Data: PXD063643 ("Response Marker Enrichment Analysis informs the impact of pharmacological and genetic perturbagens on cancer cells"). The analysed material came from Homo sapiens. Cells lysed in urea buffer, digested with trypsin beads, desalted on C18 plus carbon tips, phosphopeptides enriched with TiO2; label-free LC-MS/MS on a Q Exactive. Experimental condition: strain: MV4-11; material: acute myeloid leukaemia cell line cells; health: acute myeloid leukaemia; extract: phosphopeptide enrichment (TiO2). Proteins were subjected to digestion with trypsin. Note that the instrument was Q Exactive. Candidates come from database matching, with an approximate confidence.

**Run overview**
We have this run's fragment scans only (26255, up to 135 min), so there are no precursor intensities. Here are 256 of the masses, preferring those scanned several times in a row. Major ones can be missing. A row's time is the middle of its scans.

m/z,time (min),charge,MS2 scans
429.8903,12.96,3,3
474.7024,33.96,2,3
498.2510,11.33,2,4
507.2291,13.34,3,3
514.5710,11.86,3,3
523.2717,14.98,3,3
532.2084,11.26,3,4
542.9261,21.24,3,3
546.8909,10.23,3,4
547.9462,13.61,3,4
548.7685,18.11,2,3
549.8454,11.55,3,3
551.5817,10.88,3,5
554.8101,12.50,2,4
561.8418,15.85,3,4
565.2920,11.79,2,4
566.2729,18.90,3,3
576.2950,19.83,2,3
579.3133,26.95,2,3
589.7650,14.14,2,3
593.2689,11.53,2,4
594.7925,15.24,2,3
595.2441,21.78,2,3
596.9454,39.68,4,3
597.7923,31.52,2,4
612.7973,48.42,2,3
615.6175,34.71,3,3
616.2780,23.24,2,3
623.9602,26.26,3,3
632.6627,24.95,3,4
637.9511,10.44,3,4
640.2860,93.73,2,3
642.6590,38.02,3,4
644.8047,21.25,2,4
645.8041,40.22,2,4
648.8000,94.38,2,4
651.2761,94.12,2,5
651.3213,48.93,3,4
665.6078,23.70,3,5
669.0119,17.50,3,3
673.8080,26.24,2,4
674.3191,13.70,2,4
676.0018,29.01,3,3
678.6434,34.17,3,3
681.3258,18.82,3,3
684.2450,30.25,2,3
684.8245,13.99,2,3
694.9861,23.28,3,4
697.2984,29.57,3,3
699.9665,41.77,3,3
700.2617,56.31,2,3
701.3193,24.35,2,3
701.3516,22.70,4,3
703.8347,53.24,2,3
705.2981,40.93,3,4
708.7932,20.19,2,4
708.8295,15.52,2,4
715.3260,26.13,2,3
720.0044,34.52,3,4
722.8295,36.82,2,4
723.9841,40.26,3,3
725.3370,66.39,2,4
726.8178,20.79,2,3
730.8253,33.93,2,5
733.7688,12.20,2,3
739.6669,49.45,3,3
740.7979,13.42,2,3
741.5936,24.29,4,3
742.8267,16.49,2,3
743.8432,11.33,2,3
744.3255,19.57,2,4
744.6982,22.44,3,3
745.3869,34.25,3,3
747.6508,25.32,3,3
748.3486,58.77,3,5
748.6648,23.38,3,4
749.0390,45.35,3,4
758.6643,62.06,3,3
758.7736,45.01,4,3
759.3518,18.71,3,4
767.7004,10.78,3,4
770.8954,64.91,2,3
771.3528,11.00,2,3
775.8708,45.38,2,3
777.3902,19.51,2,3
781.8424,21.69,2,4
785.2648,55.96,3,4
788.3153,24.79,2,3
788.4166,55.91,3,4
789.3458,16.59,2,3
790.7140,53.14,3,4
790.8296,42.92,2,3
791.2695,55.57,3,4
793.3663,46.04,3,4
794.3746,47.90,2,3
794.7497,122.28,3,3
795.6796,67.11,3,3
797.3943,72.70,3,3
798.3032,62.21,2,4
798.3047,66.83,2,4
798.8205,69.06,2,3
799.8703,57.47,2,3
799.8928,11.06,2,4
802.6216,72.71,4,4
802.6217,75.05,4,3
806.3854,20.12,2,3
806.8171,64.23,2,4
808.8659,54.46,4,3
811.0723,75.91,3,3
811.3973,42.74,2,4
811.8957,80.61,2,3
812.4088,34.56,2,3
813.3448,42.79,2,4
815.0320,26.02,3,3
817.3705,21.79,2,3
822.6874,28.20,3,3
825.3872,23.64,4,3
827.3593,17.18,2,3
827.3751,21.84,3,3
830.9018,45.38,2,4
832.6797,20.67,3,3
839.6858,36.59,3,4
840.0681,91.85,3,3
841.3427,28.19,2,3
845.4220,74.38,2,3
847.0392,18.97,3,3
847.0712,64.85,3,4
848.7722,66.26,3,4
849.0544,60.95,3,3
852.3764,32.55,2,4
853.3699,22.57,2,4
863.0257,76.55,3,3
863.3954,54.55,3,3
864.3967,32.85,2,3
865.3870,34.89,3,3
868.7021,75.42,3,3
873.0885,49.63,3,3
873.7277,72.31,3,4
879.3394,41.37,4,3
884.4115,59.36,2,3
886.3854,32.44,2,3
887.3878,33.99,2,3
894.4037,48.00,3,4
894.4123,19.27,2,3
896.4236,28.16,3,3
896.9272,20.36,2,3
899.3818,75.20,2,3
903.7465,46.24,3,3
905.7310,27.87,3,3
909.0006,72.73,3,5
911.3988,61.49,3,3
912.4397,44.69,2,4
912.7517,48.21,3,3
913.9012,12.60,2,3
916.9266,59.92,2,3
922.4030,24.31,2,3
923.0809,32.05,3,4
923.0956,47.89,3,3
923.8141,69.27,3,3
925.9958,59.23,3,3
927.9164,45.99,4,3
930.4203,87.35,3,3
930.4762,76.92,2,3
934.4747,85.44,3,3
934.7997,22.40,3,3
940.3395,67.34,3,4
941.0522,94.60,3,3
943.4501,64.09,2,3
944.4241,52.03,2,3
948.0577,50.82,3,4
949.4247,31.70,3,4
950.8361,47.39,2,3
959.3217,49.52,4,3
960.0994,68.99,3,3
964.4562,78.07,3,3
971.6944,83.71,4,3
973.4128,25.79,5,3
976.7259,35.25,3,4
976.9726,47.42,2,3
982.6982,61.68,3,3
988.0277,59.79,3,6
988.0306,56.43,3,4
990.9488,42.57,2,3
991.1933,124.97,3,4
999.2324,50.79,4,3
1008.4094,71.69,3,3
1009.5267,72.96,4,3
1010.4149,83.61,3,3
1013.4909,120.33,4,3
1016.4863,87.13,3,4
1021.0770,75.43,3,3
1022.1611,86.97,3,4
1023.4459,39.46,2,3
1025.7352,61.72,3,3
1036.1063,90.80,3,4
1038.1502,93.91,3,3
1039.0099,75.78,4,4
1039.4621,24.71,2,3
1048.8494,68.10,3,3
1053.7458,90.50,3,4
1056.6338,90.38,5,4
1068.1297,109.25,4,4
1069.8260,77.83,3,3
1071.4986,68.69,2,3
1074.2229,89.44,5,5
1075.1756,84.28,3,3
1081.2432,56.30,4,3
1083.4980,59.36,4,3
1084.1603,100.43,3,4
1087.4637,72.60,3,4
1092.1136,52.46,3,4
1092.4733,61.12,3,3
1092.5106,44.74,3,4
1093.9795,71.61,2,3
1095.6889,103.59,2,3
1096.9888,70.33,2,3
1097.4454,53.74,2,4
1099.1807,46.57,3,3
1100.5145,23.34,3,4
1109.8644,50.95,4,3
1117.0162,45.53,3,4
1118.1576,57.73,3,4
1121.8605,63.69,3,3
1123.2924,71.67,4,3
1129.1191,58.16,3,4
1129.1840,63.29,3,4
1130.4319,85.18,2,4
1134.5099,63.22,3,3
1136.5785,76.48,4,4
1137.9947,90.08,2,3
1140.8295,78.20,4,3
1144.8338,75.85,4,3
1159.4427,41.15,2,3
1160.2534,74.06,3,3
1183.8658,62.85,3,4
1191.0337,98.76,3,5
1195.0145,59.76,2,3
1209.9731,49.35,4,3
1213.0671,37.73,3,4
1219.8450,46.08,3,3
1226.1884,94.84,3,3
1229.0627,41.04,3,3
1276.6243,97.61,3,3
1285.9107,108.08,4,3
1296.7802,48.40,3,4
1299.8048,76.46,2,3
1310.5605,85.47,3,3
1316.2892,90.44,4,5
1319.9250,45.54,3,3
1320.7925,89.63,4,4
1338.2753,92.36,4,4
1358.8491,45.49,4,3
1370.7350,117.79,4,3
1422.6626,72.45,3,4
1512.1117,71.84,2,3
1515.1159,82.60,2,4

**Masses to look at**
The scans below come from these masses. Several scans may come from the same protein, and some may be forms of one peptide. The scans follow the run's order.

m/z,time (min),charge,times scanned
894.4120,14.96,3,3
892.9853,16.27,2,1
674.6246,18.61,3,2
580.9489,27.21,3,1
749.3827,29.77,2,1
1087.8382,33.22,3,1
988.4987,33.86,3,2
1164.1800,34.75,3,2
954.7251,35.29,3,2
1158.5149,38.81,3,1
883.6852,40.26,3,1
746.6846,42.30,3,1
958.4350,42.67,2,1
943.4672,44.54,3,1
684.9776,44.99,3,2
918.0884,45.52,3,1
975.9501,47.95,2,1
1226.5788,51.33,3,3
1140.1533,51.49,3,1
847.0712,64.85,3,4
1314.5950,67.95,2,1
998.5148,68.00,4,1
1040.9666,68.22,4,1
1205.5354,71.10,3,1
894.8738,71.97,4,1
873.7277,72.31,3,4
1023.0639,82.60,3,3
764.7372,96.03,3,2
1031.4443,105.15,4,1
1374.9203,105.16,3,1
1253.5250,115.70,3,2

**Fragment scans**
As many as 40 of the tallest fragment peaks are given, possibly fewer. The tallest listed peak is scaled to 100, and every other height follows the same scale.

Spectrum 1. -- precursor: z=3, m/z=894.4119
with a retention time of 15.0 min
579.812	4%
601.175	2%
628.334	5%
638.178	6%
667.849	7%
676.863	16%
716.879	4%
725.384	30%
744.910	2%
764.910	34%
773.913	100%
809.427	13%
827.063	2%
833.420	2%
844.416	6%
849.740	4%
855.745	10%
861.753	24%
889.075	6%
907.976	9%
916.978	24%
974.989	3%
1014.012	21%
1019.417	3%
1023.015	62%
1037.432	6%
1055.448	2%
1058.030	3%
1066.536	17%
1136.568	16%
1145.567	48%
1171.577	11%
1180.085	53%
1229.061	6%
Candidates:
1. SHS[Phospho]GTSPDNTAPPPPPPRPQPSHSR - possible, 45%
2. SHSGT[Phospho]SPDNTAPPPPPPRPQPSHSR - unlikely, 25%
3. SHSGTS[Phospho]PDNTAPPPPPPRPQPSHSR - unlikely, 15%
4. S[Phospho]HSGTSPDNTAPPPPPPRPQPSHSR - unlikely, 5%
Localization is not certain.
Protein: RalBP1-associated Eps domain-containing protein 1 (REPS1, Q96D71)
Interpreted peaks, taking the likeliest candidate: 579.812 y10^2 | 628.334 y11^2 | 676.863 y12^2 | 725.384 y13^2 | 773.913 y14^2 | 809.427 y15^2 | 916.978 y17^2 | 1023.015 y19^2 | 1066.536 y20^2 | 1145.567 y22^2 | 1229.061 y23^2 | 667.849 y12-H2O^2 | 716.879 y13-NH3^2 | 764.910 y14-H2O^2 | 907.976 y17-H2O^2 | 1014.012 y19-H2O^2 | 1058.030 y20-NH3^2 | 1136.568 y22-H2O^2 | 1180.085 y23-H3PO4^2 | 1037.432 b11-H3PO4 | 861.753 parent-H3PO4^3

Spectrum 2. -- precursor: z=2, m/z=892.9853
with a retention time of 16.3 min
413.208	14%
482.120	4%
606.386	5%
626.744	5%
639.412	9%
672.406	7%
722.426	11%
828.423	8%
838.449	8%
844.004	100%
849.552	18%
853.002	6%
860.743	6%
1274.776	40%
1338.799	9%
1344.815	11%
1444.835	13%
Candidates:
1. TNKS[Phospho]PEAKPLPGKLPK - probable, 90%
Protein: 28S rRNA (cytosine(4447)-C(5))-methyltransferase (NOP2, P46087)
Interpreted peaks: 639.412 y6 | 849.552 y8 | 1274.776 y12 | 672.406 y13-H3PO4^2 | 413.208 b4-H3PO4 | 838.449 b8-H3PO4 | 722.426 b14-H3PO4^2 | 844.004 parent-H3PO4^2

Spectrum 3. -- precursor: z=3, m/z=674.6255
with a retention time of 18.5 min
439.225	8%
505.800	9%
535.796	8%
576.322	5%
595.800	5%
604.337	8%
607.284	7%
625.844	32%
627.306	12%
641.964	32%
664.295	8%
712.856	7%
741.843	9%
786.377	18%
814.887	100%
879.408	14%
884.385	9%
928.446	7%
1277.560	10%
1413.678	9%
Candidates:
1. S[Phospho]PEGEQEDRPGLHAYEK - probable, 90%
Protein: Lymphocyte-specific protein 1 (LSP1, P33241)
Interpreted peaks: 535.796 y9^2 | 786.377 y13^2 | 814.887 y14^2 | 879.408 y15^2 | 712.856 y12-H2O^2 | 641.964 parent-H3PO4^3

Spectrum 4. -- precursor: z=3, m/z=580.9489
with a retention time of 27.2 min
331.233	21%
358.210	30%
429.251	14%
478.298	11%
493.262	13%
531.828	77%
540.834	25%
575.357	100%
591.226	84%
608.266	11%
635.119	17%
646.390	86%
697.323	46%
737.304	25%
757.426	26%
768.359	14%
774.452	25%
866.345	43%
Candidates:
1. RSS[Phospho]PTQETQAPFIAK - likely, 75%
2. RS[Phospho]SPTQETQAPFIAK - unlikely, 15%
3. RSSPT[Phospho]QETQAPFIAK - unlikely, 5%
Localization is not certain.
Protein: a variant or close relative of Zinc finger protein 185 (ZNF185, O15231)
Interpreted peaks, taking the likeliest candidate: 331.233 y3 | 478.298 y4 | 575.357 y5 | 646.390 y6 | 774.452 y7 | 737.304 b6 | 866.345 b7 | 757.426 y7-NH3 | 429.251 y8-H2O^2 | 591.226 b5-H2O | 768.359 b7-H3PO4 | 358.210 int PFI

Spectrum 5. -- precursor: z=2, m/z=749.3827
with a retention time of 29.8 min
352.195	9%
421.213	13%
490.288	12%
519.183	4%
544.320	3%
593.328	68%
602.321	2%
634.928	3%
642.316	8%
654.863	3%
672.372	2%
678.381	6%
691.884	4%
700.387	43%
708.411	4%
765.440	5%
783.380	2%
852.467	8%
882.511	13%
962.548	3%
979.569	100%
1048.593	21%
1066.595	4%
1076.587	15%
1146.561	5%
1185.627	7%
Candidates:
1. TLHS[Phospho]PPLQLQQR - confident, 99%
Protein: Inositol hexakisphosphate and diphosphoinositol-pentakisphosphate kinase 1 (PPIP5K1, Q6PFW1)
Interpreted peaks: 544.320 y4 | 672.372 y5 | 882.511 y7 | 979.569 y8 | 490.288 y8^2 | 1146.561 y9 | 642.316 y10^2 | 352.195 b3 | 962.548 y8-NH3 | 1048.593 y9-H3PO4 | 1185.627 y10-H3PO4 | 593.328 y10-H3PO4^2 | 421.213 b4-H3PO4 | 700.387 parent-H3PO4^2

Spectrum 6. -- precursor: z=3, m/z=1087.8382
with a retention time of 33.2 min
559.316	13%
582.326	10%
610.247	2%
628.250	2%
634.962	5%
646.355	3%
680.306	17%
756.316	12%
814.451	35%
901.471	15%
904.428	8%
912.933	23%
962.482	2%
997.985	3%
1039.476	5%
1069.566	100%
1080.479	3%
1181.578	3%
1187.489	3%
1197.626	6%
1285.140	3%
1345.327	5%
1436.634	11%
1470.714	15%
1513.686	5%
Candidates:
1. KAS[Phospho]VVDPSTESSPAPQEGSEQPASPASPLSSR at M+1 - possible, 60%
2. KASVVDPSTESS[Phospho]PAPQEGSEQPASPASPLSSR at M+1 - unlikely, 20%
Localization is not certain.
Protein: TBC1 domain family member 9B (TBC1D9B, Q66K14)
Interpreted peaks, taking the likeliest candidate: 559.316 y5 | 646.355 y6 | 814.451 y8 | 901.471 y9 | 1069.566 y11 | 1197.626 y12 | 1470.714 y15 | 912.933 y18^2 | 680.306 b6 | 1436.634 b14 | 904.428 y18-NH3^2 | 582.326 b6-H3PO4

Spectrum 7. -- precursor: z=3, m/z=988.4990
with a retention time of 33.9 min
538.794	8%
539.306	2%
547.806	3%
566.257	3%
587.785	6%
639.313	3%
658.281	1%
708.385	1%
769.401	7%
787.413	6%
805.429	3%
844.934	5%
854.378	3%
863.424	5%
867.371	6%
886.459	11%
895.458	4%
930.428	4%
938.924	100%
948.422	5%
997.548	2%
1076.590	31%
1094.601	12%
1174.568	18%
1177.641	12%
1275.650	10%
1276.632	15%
Candidates:
1. VSKPSQLQAHTPASQQT[Phospho]PPLPPYASPR - possible, 50%
2. VSKPSQLQAHTPASQQTPPLPPYAS[Phospho]PR - unlikely, 30%
3. VSKPSQLQAHTPAS[Phospho]QQTPPLPPYASPR - unlikely, 5%
Localization is not certain.
Protein: Paired amphipathic helix protein Sin3a (SIN3A, Q96ST3)
Interpreted peaks, taking the likeliest candidate: 787.413 y7 | 997.548 y9 | 1094.601 y10 | 547.806 y10^2 | 1276.632 y23^2 | 1076.590 b10 | 538.794 b10^2 | 1177.641 b11 | 844.934 b16^2 | 769.401 y7-H2O | 895.458 y17-H3PO4^2 | 886.459 b17-H3PO4^2

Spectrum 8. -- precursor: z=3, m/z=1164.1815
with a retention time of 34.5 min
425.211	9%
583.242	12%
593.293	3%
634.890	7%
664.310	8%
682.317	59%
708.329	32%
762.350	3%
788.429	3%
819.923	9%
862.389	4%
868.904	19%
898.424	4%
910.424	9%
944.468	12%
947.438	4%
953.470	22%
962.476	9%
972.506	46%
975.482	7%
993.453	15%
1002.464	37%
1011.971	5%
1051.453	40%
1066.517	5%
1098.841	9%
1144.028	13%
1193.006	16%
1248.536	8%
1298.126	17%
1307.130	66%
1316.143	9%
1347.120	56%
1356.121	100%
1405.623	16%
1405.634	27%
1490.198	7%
Candidates:
1. GGQGDPAVPAQQPADPST[Phospho]PERQSS[Phospho]PSGSEQLVR - likely, 75%
2. GGQGDPAVPAQQPADPST[Phospho]PERQS[Phospho]SPSGSEQLVR - unlikely, 10%
3. GGQGDPAVPAQQPADPS[Phospho]TPERQSS[Phospho]PSGSEQLVR - unlikely, 5%
Localization is not certain.
Protein: Zinc finger protein 185 (ZNF185, O15231)
Interpreted peaks, taking the likeliest candidate: 788.429 y7 | 972.506 y9 | 868.904 y15^2 | 1051.453 y18^2 | 1193.006 y21^2 | 583.242 b7 | 682.317 b8 | 819.923 y15-H3PO4^2 | 910.424 y16-H3PO4^2 | 1002.464 y18-H3PO4^2 | 1144.028 y21-H3PO4^2 | 1248.536 y22-NH3^2 | 1356.121 y25-H3PO4^2 | 664.310 b8-H2O | 762.350 b9-NH3

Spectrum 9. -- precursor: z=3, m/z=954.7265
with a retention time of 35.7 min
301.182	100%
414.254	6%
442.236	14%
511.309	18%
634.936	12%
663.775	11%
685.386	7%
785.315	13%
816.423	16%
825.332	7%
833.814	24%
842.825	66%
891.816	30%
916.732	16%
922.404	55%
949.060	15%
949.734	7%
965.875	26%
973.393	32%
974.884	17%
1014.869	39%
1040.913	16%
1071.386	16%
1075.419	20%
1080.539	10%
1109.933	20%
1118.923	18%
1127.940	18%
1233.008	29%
Candidates:
1. GRLDS[Phospho]SEMDHSENEDYTMSSPLPGK - possible, 45%
2. GRLDSS[Phospho]EMDHSENEDYTMSSPLPGK - possible, 40%
Localization is not certain.
Protein: Sister chromatid cohesion protein PDS5 homolog B (PDS5B, Q9NTI5)
Interpreted peaks, taking the likeliest candidate: 301.182 y3 | 685.386 y7 | 816.423 y8 | 1080.539 y10 | 442.236 b4 | 1071.386 b9 | 891.816 b15^2 | 1075.419 y19-NH3^2 | 973.393 b9-H3PO4 | 663.775 b12-H3PO4^2 | 785.315 b14-H3PO4^2 | 842.825 b15-H3PO4^2 | 974.884 b17-H3PO4^2 | 1014.869 b17-H2O^2 | 949.060 parent-NH3^3

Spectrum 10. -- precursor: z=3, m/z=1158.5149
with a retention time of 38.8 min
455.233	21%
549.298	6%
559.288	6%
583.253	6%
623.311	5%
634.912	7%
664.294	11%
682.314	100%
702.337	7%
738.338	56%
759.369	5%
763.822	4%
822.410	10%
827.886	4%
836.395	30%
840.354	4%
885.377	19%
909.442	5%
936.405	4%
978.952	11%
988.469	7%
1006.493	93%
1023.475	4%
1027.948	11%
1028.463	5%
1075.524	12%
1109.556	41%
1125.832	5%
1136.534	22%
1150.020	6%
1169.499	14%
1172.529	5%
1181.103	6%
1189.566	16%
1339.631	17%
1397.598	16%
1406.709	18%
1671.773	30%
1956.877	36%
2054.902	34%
Candidates:
1. GGQGDPAVPTQQPADPSTPEQQNS[Phospho]PSGSEQFVR - probable, 90%
Protein: Zinc finger protein 185 (ZNF185, O15231)
Interpreted peaks: 822.410 y7 | 909.442 y8 | 455.233 y8^2 | 1006.493 y9 | 885.377 y15^2 | 2054.902 y18 | 1027.948 y18^2 | 1169.499 y21^2 | 583.253 b7 | 682.314 b8 | 1136.534 b12 | 988.469 y9-H2O | 1075.524 y10-H3PO4 | 1189.566 y11-H3PO4 | 1397.598 y12-H2O | 763.822 y13-NH3^2 | 1671.773 y15-H3PO4 | 836.395 y15-H3PO4^2 | 1956.877 y18-H3PO4 | 978.952 y18-H3PO4^2 | 664.294 b8-H2O | 623.311 int PTQQPA

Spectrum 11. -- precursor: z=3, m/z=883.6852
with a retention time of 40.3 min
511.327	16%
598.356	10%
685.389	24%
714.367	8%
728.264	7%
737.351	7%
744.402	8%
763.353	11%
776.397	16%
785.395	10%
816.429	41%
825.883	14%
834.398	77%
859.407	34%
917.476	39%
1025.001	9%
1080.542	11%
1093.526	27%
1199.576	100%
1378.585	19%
Candidates:
1. LDSSEMDHS[Phospho]ENEDYTMSSPLPGK - unlikely, 30%
2. LDSS[Phospho]EMDHSENEDYTMSSPLPGK - unlikely, 30%
3. LDS[Phospho]SEMDHSENEDYTMSSPLPGK - unlikely, 25%
Localization is not certain.
Protein: Sister chromatid cohesion protein PDS5 homolog B (PDS5B, Q9NTI5)
Interpreted peaks, taking the likeliest candidate: 511.327 y5 | 598.356 y6 | 685.389 y7 | 816.429 y8 | 917.476 y9 | 1080.542 y10

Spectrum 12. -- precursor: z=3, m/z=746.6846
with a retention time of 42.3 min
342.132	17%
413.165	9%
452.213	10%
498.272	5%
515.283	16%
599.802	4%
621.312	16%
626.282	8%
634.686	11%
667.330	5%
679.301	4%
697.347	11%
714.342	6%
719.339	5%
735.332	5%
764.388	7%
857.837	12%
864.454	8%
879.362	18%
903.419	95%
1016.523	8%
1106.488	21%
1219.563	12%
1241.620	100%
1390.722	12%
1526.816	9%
Candidates:
1. QNS[Phospho]TSLTGKPGALPANLDDMK - possible, 50%
2. QNST[Phospho]SLTGKPGALPANLDDMK - unlikely, 25%
3. QNSTS[Phospho]LTGKPGALPANLDDMK - unlikely, 10%
Localization is not certain.
Protein: Myocardin-related transcription factor A (MRTFA, Q969V6)
Interpreted peaks, taking the likeliest candidate: 735.332 y6 | 903.419 y8 | 452.213 y8^2 | 1016.523 y9 | 1241.620 y12 | 621.312 y12^2 | 764.388 y15^2 | 864.454 y17^2 | 714.342 b7-H3PO4

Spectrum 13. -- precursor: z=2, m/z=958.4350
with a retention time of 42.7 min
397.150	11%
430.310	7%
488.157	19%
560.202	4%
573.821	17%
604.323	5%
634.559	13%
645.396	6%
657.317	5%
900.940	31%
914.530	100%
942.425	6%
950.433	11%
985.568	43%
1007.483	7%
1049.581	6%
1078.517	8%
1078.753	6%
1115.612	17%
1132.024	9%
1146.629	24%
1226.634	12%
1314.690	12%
Candidates:
1. QS[Phospho]FC[Carbamidomethyl]AQEAPTASQGLLK - probable, 90%
Protein: TBC1 domain family member 9B (TBC1D9B, Q66K14)
Interpreted peaks: 430.310 y4 | 645.396 y6 | 914.530 y9 | 985.568 y10

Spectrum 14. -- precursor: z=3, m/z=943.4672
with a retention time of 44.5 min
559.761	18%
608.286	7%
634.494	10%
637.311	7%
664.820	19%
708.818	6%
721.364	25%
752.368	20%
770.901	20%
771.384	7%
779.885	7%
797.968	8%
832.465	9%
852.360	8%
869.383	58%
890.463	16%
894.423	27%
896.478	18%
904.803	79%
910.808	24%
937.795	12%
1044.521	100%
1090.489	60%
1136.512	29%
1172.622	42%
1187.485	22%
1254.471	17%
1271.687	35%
Candidates:
1. RTGSDHTNPTS[Phospho]PLLVKPSDLLEENK - likely, 80%
2. RTGSDHTNPT[Phospho]SPLLVKPSDLLEENK - unlikely, 5%
Localization is not certain.
Protein: RalBP1-associated Eps domain-containing protein 1 (REPS1, Q96D71)
Interpreted peaks, taking the likeliest candidate: 1044.521 y9 | 1172.622 y10 | 1271.687 y11 | 797.968 y14^2 | 869.383 b8 | 832.465 y15-H3PO4^2 | 852.360 b8-NH3 | 1136.512 b11-H3PO4 | 910.808 parent-H3PO4^3 | 937.795 parent-NH3^3

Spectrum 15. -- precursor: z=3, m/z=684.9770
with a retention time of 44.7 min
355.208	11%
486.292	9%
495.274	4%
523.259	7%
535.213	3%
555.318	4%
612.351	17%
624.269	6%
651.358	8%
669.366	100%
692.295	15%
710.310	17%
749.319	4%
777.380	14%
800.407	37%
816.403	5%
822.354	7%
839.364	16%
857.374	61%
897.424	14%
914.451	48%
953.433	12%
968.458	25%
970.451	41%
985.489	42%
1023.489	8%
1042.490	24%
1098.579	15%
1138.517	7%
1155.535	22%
Candidates:
1. S[Phospho]PTGPSNSFLANMGGTVAHK - possible, 55%
2. SPTGPS[Phospho]NSFLANMGGTVAHK - unlikely, 15%
3. SPT[Phospho]GPSNSFLANMGGTVAHK - unlikely, 10%
4. SPTGPSNS[Phospho]FLANMGGTVAHK - unlikely, 5%
Localization is not certain.
Protein: Splicing factor 45 (RBM17, Q96I25)
Interpreted peaks, taking the likeliest candidate: 355.208 y3 | 555.318 y5 | 612.351 y6 | 669.366 y7 | 800.407 y8 | 914.451 y9 | 985.489 y10 | 1098.579 y11 | 651.358 y7-H2O | 897.424 y9-NH3 | 968.458 y10-NH3 | 710.310 b8-H3PO4 | 857.374 b9-H3PO4 | 1155.535 b12-H3PO4

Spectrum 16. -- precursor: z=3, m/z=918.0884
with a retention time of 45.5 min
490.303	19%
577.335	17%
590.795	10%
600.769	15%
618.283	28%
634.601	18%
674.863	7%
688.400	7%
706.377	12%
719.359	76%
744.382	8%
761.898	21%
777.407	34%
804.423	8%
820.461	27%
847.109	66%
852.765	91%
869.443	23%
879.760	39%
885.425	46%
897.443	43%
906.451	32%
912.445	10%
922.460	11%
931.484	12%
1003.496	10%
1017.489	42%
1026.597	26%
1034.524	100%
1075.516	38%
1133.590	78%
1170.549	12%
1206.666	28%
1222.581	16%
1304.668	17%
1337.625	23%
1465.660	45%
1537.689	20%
Candidates:
1. EGALS[Phospho]RVSDES[Phospho]LSKVQEAESPVFK - possible, 40%
2. EGALSRVS[Phospho]DES[Phospho]LSKVQEAESPVFK - unlikely, 25%
3. EGALS[Phospho]RVSDESLS[Phospho]KVQEAESPVFK - unlikely, 10%
4. EGALSRVS[Phospho]DESLS[Phospho]KVQEAESPVFK - unlikely, 5%
Localization is not certain.
Protein: Sodium-dependent phosphate transporter 2 (SLC20A2, Q08357)
Interpreted peaks, taking the likeliest candidate: 490.303 y4 | 577.335 y5 | 706.377 y6 | 777.407 y7 | 906.451 y8 | 1034.524 y9 | 1133.590 y10 | 674.863 y12^2 | 1017.489 y9-NH3 | 897.443 b9-H3PO4 | 885.425 parent-H3PO4^3

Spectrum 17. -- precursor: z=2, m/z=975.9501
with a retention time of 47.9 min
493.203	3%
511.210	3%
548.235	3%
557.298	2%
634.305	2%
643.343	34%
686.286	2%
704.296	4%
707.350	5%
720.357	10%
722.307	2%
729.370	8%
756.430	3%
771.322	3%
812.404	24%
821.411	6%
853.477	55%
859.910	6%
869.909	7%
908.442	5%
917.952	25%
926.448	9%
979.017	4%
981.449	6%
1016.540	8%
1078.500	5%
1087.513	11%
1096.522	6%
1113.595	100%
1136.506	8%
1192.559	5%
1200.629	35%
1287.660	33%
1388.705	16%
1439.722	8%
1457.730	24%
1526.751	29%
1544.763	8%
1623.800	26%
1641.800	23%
Candidates:
1. PNPSS[Phospho]TSSPYPLPEEIR - likely, 80%
2. PNPS[Phospho]STSSPYPLPEEIR - unlikely, 15%
3. PNPSST[Phospho]SSPYPLPEEIR - unlikely, 5%
Localization is not certain.
Protein: Src kinase-associated phosphoprotein 2 (SKAP2, O75563)
Interpreted peaks, taking the likeliest candidate: 643.343 y5 | 756.430 y6 | 853.477 y7 | 1016.540 y8 | 1113.595 y9 | 557.298 y9^2 | 1200.629 y10 | 1287.660 y11 | 1388.705 y12 | 1457.730 y13-H3PO4 | 729.370 y13-H3PO4^2 | 1544.763 y14-H3PO4 | 1641.800 y15-H3PO4 | 821.411 y15-H3PO4^2

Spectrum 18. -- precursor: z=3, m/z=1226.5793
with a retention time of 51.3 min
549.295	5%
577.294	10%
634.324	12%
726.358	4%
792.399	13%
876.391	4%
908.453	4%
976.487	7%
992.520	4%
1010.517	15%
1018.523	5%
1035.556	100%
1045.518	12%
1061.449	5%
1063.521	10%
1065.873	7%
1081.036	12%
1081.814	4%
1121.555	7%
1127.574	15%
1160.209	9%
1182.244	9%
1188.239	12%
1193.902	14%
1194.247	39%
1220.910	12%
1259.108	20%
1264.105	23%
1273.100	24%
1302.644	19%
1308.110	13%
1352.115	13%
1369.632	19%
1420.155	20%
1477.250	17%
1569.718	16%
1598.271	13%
Candidates:
1. EAPSPLMIHSPQMSQFQSLTHQS[Phospho]PPQQNVQPK - possible, 45%
2. EAPSPLMIHSPQMSQFQSLT[Phospho]HQSPPQQNVQPK - unlikely, 5%
3. EAPSPLMIHSPQMSQFQS[Phospho]LTHQSPPQQNVQPK - unlikely, 5%
Localization is not certain.
Protein: Bromodomain-containing protein 4 (BRD4, O60885), if the peptide is right
Interpreted peaks, taking the likeliest candidate: 1035.556 y9 | 1308.110 y22^2 | 1420.155 y24^2 | 726.358 b7 | 976.487 b9 | 1063.521 b10 | 1018.523 y9-NH3 | 1081.036 y19-H3PO4^2 | 1259.108 y22-H3PO4^2 | 1302.644 y23-H3PO4^2 | 1598.271 y28-H3PO4^2 | 577.294 b6-H2O | 1045.518 b10-H2O | 1273.100 b23-H3PO4^2 | 1193.902 parent-H3PO4^3 | 1220.910 parent-NH3^3

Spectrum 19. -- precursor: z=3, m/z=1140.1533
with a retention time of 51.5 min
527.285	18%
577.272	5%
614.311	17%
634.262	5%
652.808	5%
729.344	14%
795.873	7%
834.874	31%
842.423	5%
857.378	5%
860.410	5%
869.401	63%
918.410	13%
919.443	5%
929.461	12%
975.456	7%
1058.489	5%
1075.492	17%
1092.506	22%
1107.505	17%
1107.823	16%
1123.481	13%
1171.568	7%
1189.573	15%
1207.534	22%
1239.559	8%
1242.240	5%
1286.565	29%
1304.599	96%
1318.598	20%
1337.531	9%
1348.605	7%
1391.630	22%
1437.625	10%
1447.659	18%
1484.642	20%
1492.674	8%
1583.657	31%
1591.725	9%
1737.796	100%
Candidates:
1. KALSEEMADTLEEGSAS[Phospho]PTSPDYSLDSPGPEK - probable, 85%
Protein: SAM and SH3 domain-containing protein 3 (SASH3, O75995)
Interpreted peaks: 527.285 y5 | 614.311 y6 | 729.344 y7 | 842.423 y8 | 929.461 y9 | 1092.506 y10 | 1207.534 y11 | 1304.599 y12 | 652.808 y12^2 | 1391.630 y13 | 1492.674 y14 | 860.410 b8 | 975.456 b9 | 1189.573 b11 | 1318.598 b12 | 1447.659 b13 | 1591.725 b15 | 1075.492 y10-NH3 | 1286.565 y12-H2O | 1058.489 b10-H2O | 1171.568 b11-H2O | 1437.625 b27-H2O^2 | 1107.505 parent-H3PO4^3

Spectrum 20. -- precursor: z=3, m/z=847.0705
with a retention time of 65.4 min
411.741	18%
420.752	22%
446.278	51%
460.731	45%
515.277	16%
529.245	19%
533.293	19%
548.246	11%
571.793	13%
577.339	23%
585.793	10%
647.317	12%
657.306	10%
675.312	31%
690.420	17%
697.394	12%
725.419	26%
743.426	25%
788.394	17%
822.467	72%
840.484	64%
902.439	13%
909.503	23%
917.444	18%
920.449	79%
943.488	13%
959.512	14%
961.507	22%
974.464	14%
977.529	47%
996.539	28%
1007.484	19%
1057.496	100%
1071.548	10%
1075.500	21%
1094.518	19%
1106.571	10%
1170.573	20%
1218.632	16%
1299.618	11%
Candidates:
1. TPS[Phospho]PLVLEGTIEQSSPPLS[Phospho]PTTK - unlikely, 35%
2. T[Phospho]PSPLVLEGTIEQSSPPLS[Phospho]PTTK - unlikely, 35%
3. TPS[Phospho]PLVLEGTIEQSSPPLSPT[Phospho]TK - unlikely, 5%
4. T[Phospho]PSPLVLEGTIEQSSPPLSPT[Phospho]TK - unlikely, 5%
Localization is not certain.
Protein: Lymphocyte-specific protein 1 (LSP1, P33241), if the peptide is right
Interpreted peaks, taking the likeliest candidate: 920.449 y8 | 460.731 y8^2 | 1007.484 y9 | 1094.518 y10 | 675.312 b6 | 788.394 b7 | 917.444 b8 | 974.464 b9 | 1075.500 b10 | 515.277 y5-H3PO4 | 725.419 y7-H3PO4 | 822.467 y8-H3PO4 | 902.439 y8-H2O | 411.741 y8-H3PO4^2 | 909.503 y9-H3PO4 | 996.539 y10-H3PO4 | 577.339 b6-H3PO4 | 657.306 b6-H2O | 690.420 b7-H3PO4 | 977.529 b10-H3PO4 | 1057.496 b10-H2O | 1170.573 b11-H2O | 1299.618 b12-H2O | 647.317 a6

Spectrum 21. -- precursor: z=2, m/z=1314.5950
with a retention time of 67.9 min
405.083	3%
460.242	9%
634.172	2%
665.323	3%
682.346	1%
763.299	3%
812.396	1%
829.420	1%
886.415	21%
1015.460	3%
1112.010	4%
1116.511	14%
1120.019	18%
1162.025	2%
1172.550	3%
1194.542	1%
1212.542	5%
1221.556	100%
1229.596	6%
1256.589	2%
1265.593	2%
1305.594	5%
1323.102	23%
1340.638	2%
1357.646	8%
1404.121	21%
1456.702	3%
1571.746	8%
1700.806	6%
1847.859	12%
Candidates: no confident match

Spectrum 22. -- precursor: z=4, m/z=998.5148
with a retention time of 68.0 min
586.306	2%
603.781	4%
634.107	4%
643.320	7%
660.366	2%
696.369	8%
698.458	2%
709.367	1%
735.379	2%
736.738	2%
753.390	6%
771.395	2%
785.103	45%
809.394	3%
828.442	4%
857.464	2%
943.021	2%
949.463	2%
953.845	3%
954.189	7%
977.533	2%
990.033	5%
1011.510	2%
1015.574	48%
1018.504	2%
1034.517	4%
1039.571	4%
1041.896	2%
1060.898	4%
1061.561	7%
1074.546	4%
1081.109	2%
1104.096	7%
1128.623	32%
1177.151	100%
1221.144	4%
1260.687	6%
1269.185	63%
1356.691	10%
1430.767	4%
Candidates:
1. GGTLGGGTLGPPS[Phospho]PPGAPSPPEPGGEIELVFRPHPLLVEK - possible, 50%
2. GGTLGGGT[Phospho]LGPPSPPGAPSPPEPGGEIELVFRPHPLLVEK - unlikely, 5%
Localization is not certain.
Protein: E3 ubiquitin-protein ligase RING1 (RING1, Q06587), if the peptide is right
Interpreted peaks, taking the likeliest candidate: 698.458 y6 | 1015.574 y18^2 | 1128.623 y20^2 | 1177.151 y21^2 | 785.103 y21^3 | 1269.185 y23^2 | 953.845 y27^3 | 771.395 b10 | 1260.687 y23-NH3^2 | 696.369 b9-H2O | 753.390 b10-H2O | 1034.517 b13-H3PO4 | 1356.691 b17-H3PO4

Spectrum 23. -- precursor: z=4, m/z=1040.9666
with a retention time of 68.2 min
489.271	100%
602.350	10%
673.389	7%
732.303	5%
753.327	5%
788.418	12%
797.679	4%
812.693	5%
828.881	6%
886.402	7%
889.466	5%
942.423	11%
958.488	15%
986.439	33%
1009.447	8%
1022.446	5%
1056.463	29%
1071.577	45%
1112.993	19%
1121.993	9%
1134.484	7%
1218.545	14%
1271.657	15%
Candidates:
1. FHINWEDNTEKLEDAESS[Phospho]NPNLQSLLS[Phospho]TDALPSASK - unlikely, 35%
2. FHINWEDNTEKLEDAES[Phospho]SNPNLQSLLS[Phospho]TDALPSASK - unlikely, 30%
3. FHINWEDNTEKLEDAESSNPNLQS[Phospho]LLS[Phospho]TDALPSASK - unlikely, 20%
Localization is not certain.
Protein: Histone chaperone ASF1A (ASF1A, Q9Y294), if the peptide is right
Interpreted peaks, taking the likeliest candidate: 489.271 y5 | 602.350 y6 | 673.389 y7 | 788.418 y8 | 889.466 y9 | 942.423 b7 | 1056.463 b8 | 828.881 b13^2 | 886.402 b14^2 | 986.439 b16^2 | 958.488 y10-H3PO4 | 1071.577 y11-H3PO4

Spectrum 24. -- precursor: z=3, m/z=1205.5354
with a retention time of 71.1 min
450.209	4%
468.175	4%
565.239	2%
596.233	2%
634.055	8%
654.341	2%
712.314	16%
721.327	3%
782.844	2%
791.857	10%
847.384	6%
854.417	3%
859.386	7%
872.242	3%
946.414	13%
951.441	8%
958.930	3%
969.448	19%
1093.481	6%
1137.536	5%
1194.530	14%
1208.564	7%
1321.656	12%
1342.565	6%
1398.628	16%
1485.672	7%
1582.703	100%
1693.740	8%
Candidates:
1. EKPEEIQDPAALTS[Phospho]DAEQPSGFTFSFFDSDTK - likely, 65%
2. EKPEEIQDPAALT[Phospho]SDAEQPSGFTFSFFDSDTK - unlikely, 25%
Localization is not certain.
Protein: Nucleolar protein 8 (NOL8, Q76FK4)
Interpreted peaks, taking the likeliest candidate: 565.239 y5 | 712.314 y6 | 859.386 y7 | 946.414 y8 | 1093.481 y9 | 1194.530 y10 | 1398.628 y12 | 1485.672 y13 | 1582.703 y14 | 791.857 y14^2 | 854.417 b7 | 969.448 b8 | 1137.536 b10 | 1208.564 b11 | 1321.656 b12 | 782.844 y14-H2O^2 | 1693.740 y15-NH3 | 847.384 y15-NH3^2 | 951.441 b8-H2O

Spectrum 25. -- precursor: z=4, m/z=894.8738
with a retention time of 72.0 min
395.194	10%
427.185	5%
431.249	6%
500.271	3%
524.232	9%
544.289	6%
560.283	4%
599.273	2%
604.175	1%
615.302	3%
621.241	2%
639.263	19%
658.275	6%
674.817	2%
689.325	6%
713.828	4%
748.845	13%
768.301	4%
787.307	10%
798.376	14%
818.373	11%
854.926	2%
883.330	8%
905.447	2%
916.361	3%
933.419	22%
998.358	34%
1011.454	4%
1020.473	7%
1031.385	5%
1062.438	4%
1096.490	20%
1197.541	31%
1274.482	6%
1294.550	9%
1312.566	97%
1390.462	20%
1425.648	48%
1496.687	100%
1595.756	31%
Candidates:
1. S[Phospho]PQPPAEEDEDDFDDTLVAIDTYNC[Carbamidomethyl]DLHFK - confident, 99%
Protein: Heterogeneous nuclear ribonucleoprotein U-like protein 1 (HNRNPUL1, Q9BUJ2)
Interpreted peaks: 933.419 y7 | 1096.490 y8 | 1197.541 y9 | 599.273 y9^2 | 1312.566 y10 | 1425.648 y11 | 1496.687 y12 | 748.845 y12^2 | 1595.756 y13 | 798.376 y13^2 | 854.926 y14^2 | 905.447 y15^2 | 1020.473 y17^2 | 787.307 b7 | 1031.385 b9 | 1390.462 b12 | 1294.550 y10-H2O | 1011.454 y17-H2O^2 | 560.283 b6-H3PO4 | 689.325 b7-H3PO4 | 818.373 b8-H3PO4 | 1062.438 b10-H3PO4 | 395.194 int PPAE | 427.185 int PAEE | 639.263 int PPAEED

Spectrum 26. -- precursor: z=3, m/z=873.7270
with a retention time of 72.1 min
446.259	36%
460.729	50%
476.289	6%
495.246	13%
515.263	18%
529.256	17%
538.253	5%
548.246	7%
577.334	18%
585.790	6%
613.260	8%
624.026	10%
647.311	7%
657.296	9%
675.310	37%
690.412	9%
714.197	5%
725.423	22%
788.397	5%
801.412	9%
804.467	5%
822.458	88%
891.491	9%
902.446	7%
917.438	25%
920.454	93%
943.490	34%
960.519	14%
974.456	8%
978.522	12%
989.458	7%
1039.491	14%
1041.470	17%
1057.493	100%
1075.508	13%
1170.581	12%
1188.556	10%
Candidates:
1. TPS[Phospho]PLVLEGTIEQSS[Phospho]PPLS[Phospho]PTTK - possible, 45%
2. T[Phospho]PSPLVLEGTIEQSS[Phospho]PPLS[Phospho]PTTK - unlikely, 20%
3. TPS[Phospho]PLVLEGTIEQS[Phospho]SPPLS[Phospho]PTTK - unlikely, 10%
Localization is not certain.
Protein: Lymphocyte-specific protein 1 (LSP1, P33241), if the peptide is right
Interpreted peaks, taking the likeliest candidate: 446.259 y4 | 613.260 y5 | 920.454 y8 | 460.729 y8^2 | 675.310 b6 | 788.397 b7 | 917.438 b8 | 974.456 b9 | 1075.508 b10 | 725.423 y7-H3PO4 | 902.446 y8-H2O | 577.334 b6-H3PO4 | 657.296 b6-H2O | 690.412 b7-H3PO4 | 1057.493 b10-H2O | 1170.581 b11-H2O

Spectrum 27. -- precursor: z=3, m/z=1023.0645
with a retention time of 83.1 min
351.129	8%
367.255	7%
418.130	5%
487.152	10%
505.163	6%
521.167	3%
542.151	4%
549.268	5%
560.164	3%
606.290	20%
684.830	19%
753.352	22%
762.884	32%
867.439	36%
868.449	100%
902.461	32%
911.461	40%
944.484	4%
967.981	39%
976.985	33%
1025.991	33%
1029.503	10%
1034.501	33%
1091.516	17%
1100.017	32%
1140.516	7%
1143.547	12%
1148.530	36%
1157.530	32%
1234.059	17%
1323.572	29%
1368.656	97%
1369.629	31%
Candidates:
1. MEDS[Phospho]MDMDMS[Phospho]PLRPQNYLFGC[Carbamidomethyl]ELK - probable, 90%
Protein: Nucleophosmin (NPM1, P06748)
Interpreted peaks: 549.268 y4 | 606.290 y5 | 753.352 y6 | 1029.503 y8 | 1143.547 y9 | 1368.656 y11 | 684.830 y11^2 | 762.884 y12^2 | 902.461 y15-H3PO4^2 | 967.981 y16-H3PO4^2 | 1148.530 y19-H3PO4^2

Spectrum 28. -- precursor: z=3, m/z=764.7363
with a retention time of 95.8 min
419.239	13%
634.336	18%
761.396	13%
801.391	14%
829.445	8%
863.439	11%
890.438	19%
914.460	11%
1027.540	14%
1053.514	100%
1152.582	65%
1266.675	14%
Candidates:
1. ALEMGAVEILIVYENLDIMR - probable, 90%
Protein: Eukaryotic peptide chain release factor subunit 1 (ETF1, P62495)
Interpreted peaks: 419.239 y3 | 761.396 y6 | 890.438 y7 | 1053.514 y8 | 1152.582 y9 | 801.391 b8 | 914.460 b9 | 1027.540 b10

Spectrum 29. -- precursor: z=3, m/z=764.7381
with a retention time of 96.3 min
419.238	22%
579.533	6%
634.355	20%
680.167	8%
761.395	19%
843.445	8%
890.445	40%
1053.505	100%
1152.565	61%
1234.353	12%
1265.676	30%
The same precursor as scan 28. The peaks in common include that scan's y3, y6, y7, y8 and y9.
Candidates:
1. ALEMGAVEILIVYENLDIMR - probable, 90%
Protein: Eukaryotic peptide chain release factor subunit 1 (ETF1, P62495)
Interpreted peaks: 419.238 y3 | 761.395 y6 | 890.445 y7 | 1053.505 y8 | 1152.565 y9 | 1265.676 y10

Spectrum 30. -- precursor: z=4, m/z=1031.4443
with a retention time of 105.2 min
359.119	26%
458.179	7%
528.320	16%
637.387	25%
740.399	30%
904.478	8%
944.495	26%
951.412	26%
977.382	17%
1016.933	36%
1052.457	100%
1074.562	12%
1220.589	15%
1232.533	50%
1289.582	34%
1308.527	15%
Candidates:
1. DNEVDFQEYC[Carbamidomethyl]VFLSC[Carbamidomethyl]IAMMC[Carbamidomethyl]NEFFEGFPDKQPR - probable, 90%
Protein: Protein S100-A4 (S100A4, P26447)
Interpreted peaks: 528.320 y4 | 740.399 y6 | 944.495 y8 | 1220.589 y10 | 951.412 y15^2 | 1016.933 y16^2 | 1052.457 y17^2 | 1232.533 y20^2 | 359.119 b3 | 458.179 b4 | 977.382 b8

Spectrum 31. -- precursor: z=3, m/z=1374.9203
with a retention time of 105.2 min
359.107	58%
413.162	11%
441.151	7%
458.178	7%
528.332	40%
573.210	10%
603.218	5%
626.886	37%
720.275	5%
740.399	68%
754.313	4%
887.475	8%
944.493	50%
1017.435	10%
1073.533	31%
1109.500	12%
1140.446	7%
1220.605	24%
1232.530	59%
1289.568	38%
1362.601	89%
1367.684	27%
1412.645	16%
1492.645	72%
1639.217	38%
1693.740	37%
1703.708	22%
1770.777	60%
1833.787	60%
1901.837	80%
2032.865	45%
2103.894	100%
The same neutral mass as scan 30, at another charge and at about the same time. The peaks in common include scan 30's y4, y6, y8, y10 and y20^2.
Candidates:
1. DNEVDFQEYC[Carbamidomethyl]VFLSC[Carbamidomethyl]IAMMC[Carbamidomethyl]NEFFEGFPDKQPR - confident, 99%
Protein: Protein S100-A4 (S100A4, P26447)
Interpreted peaks: 528.332 y4 | 740.399 y6 | 887.475 y7 | 944.493 y8 | 1073.533 y9 | 1220.605 y10 | 1367.684 y11 | 1770.777 y14 | 1901.837 y15 | 2032.865 y16 | 2103.894 y17 | 1232.530 y20^2 | 1362.601 y22^2 | 573.210 b5 | 720.275 b6 | 1140.446 b9 | 1693.740 y27-NH3^2

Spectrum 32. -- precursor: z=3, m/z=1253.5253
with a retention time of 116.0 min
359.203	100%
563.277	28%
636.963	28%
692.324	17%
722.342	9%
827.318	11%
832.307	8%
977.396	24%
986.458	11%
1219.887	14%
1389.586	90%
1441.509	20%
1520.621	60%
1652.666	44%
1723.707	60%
Candidates:
1. DNEVDFQEYC[Carbamidomethyl]VFLSC[Carbamidomethyl]IAM[Oxidation]MC[Carbamidomethyl]NEFFEGFPDK at M+1 - possible, 55%
Protein: Protein S100-A4 (S100A4, P26447), if the peptide is right
Interpreted peaks: 563.277 y5 | 692.324 y6 | 986.458 y8 | 1389.586 y11 | 1520.621 y12 | 977.396 b8

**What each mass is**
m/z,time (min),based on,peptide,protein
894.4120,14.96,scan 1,SHS[Phospho]GTSPDNTAPPPPPPRPQPSHSR (site uncertain),REPS1
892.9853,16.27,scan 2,TNKS[Phospho]PEAKPLPGKLPK,NOP2
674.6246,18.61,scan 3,S[Phospho]PEGEQEDRPGLHAYEK,LSP1
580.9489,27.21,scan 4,RSS[Phospho]PTQETQAPFIAK (site uncertain),a variant or close relative of ZNF185
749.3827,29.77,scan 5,TLHS[Phospho]PPLQLQQR,PPIP5K1
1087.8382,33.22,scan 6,KAS[Phospho]VVDPSTESSPAPQEGSEQPASPASPLSSR at M+1 (site uncertain),TBC1D9B
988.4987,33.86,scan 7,VSKPSQLQAHTPASQQT[Phospho]PPLPPYASPR (site uncertain),SIN3A
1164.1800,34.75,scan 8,GGQGDPAVPAQQPADPST[Phospho]PERQSS[Phospho]PSGSEQLVR (site uncertain),ZNF185
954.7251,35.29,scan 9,GRLDS[Phospho]SEMDHSENEDYTMSSPLPGK (site uncertain),PDS5B
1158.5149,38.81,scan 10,GGQGDPAVPTQQPADPSTPEQQNS[Phospho]PSGSEQFVR,ZNF185
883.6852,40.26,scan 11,LDSSEMDHS[Phospho]ENEDYTMSSPLPGK (site uncertain),PDS5B
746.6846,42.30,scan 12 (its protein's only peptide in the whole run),QNS[Phospho]TSLTGKPGALPANLDDMK (site uncertain),MRTFA (rests on one peptide)
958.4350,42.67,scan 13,QS[Phospho]FC[Carbamidomethyl]AQEAPTASQGLLK,TBC1D9B
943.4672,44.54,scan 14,RTGSDHTNPTS[Phospho]PLLVKPSDLLEENK (site uncertain),REPS1
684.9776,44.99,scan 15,S[Phospho]PTGPSNSFLANMGGTVAHK (site uncertain),RBM17
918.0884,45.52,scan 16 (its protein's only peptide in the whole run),EGALS[Phospho]RVSDES[Phospho]LSKVQEAESPVFK (site uncertain),SLC20A2 (rests on one peptide)
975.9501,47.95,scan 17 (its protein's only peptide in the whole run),PNPSS[Phospho]TSSPYPLPEEIR (site uncertain),SKAP2 (rests on one peptide)
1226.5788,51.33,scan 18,EAPSPLMIHSPQMSQFQSLTHQS[Phospho]PPQQNVQPK (only a guess),"BRD4, if the peptide is right"
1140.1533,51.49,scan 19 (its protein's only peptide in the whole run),KALSEEMADTLEEGSAS[Phospho]PTSPDYSLDSPGPEK,SASH3 (rests on one peptide)
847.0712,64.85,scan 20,TPS[Phospho]PLVLEGTIEQSSPPLS[Phospho]PTTK (only a guess),"LSP1, if the peptide is right"
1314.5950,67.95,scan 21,unlabelled,-
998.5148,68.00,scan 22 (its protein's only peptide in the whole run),GGTLGGGTLGPPS[Phospho]PPGAPSPPEPGGEIELVFRPHPLLVEK (only a guess),"RING1, if the peptide is right (rests on one peptide)"
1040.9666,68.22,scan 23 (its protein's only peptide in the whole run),FHINWEDNTEKLEDAESS[Phospho]NPNLQSLLS[Phospho]TDALPSASK (only a guess),"ASF1A, if the peptide is right (rests on one peptide)"
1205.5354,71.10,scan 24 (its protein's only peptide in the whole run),EKPEEIQDPAALTS[Phospho]DAEQPSGFTFSFFDSDTK (site uncertain),NOL8 (rests on one peptide)
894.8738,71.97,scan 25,S[Phospho]PQPPAEEDEDDFDDTLVAIDTYNC[Carbamidomethyl]DLHFK,HNRNPUL1
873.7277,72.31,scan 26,TPS[Phospho]PLVLEGTIEQSS[Phospho]PPLS[Phospho]PTTK (only a guess),"LSP1, if the peptide is right"
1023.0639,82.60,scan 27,MEDS[Phospho]MDMDMS[Phospho]PLRPQNYLFGC[Carbamidomethyl]ELK,NPM1
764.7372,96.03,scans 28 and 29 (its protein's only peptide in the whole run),ALEMGAVEILIVYENLDIMR,ETF1 (rests on one peptide)
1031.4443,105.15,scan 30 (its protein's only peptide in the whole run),DNEVDFQEYC[Carbamidomethyl]VFLSC[Carbamidomethyl]IAMMC[Carbamidomethyl]NEFFEGFPDKQPR,S100A4 (rests on one peptide)
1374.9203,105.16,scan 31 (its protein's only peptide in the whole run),DNEVDFQEYC[Carbamidomethyl]VFLSC[Carbamidomethyl]IAMMC[Carbamidomethyl]NEFFEGFPDKQPR,S100A4 (rests on one peptide)
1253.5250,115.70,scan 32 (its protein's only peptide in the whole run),DNEVDFQEYC[Carbamidomethyl]VFLSC[Carbamidomethyl]IAM[Oxidation]MC[Carbamidomethyl]NEFFEGFPDK at M+1 (uncertain),"S100A4, if the peptide is right (rests on one peptide)"

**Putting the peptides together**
- Scans 1 and 14: 2 peptides of RalBP1-associated Eps domain-containing protein 1 (REPS1, Q96D71). These scans cover residues 472-496 and 535-559 of its 796 residues.
- Scans 4, 8 and 10: 3 peptides of Zinc finger protein 185 (ZNF185, O15231) or of its close relatives.
- Scans 6 and 13: 2 peptides of TBC1 domain family member 9B (TBC1D9B, Q66K14). These scans cover residues 409-457 of its 1250 residues.
- Scans 9 and 11: 2 peptides of Sister chromatid cohesion protein PDS5 homolog B (PDS5B, Q9NTI5). These scans cover residues 1172-1196 of its 1447 residues.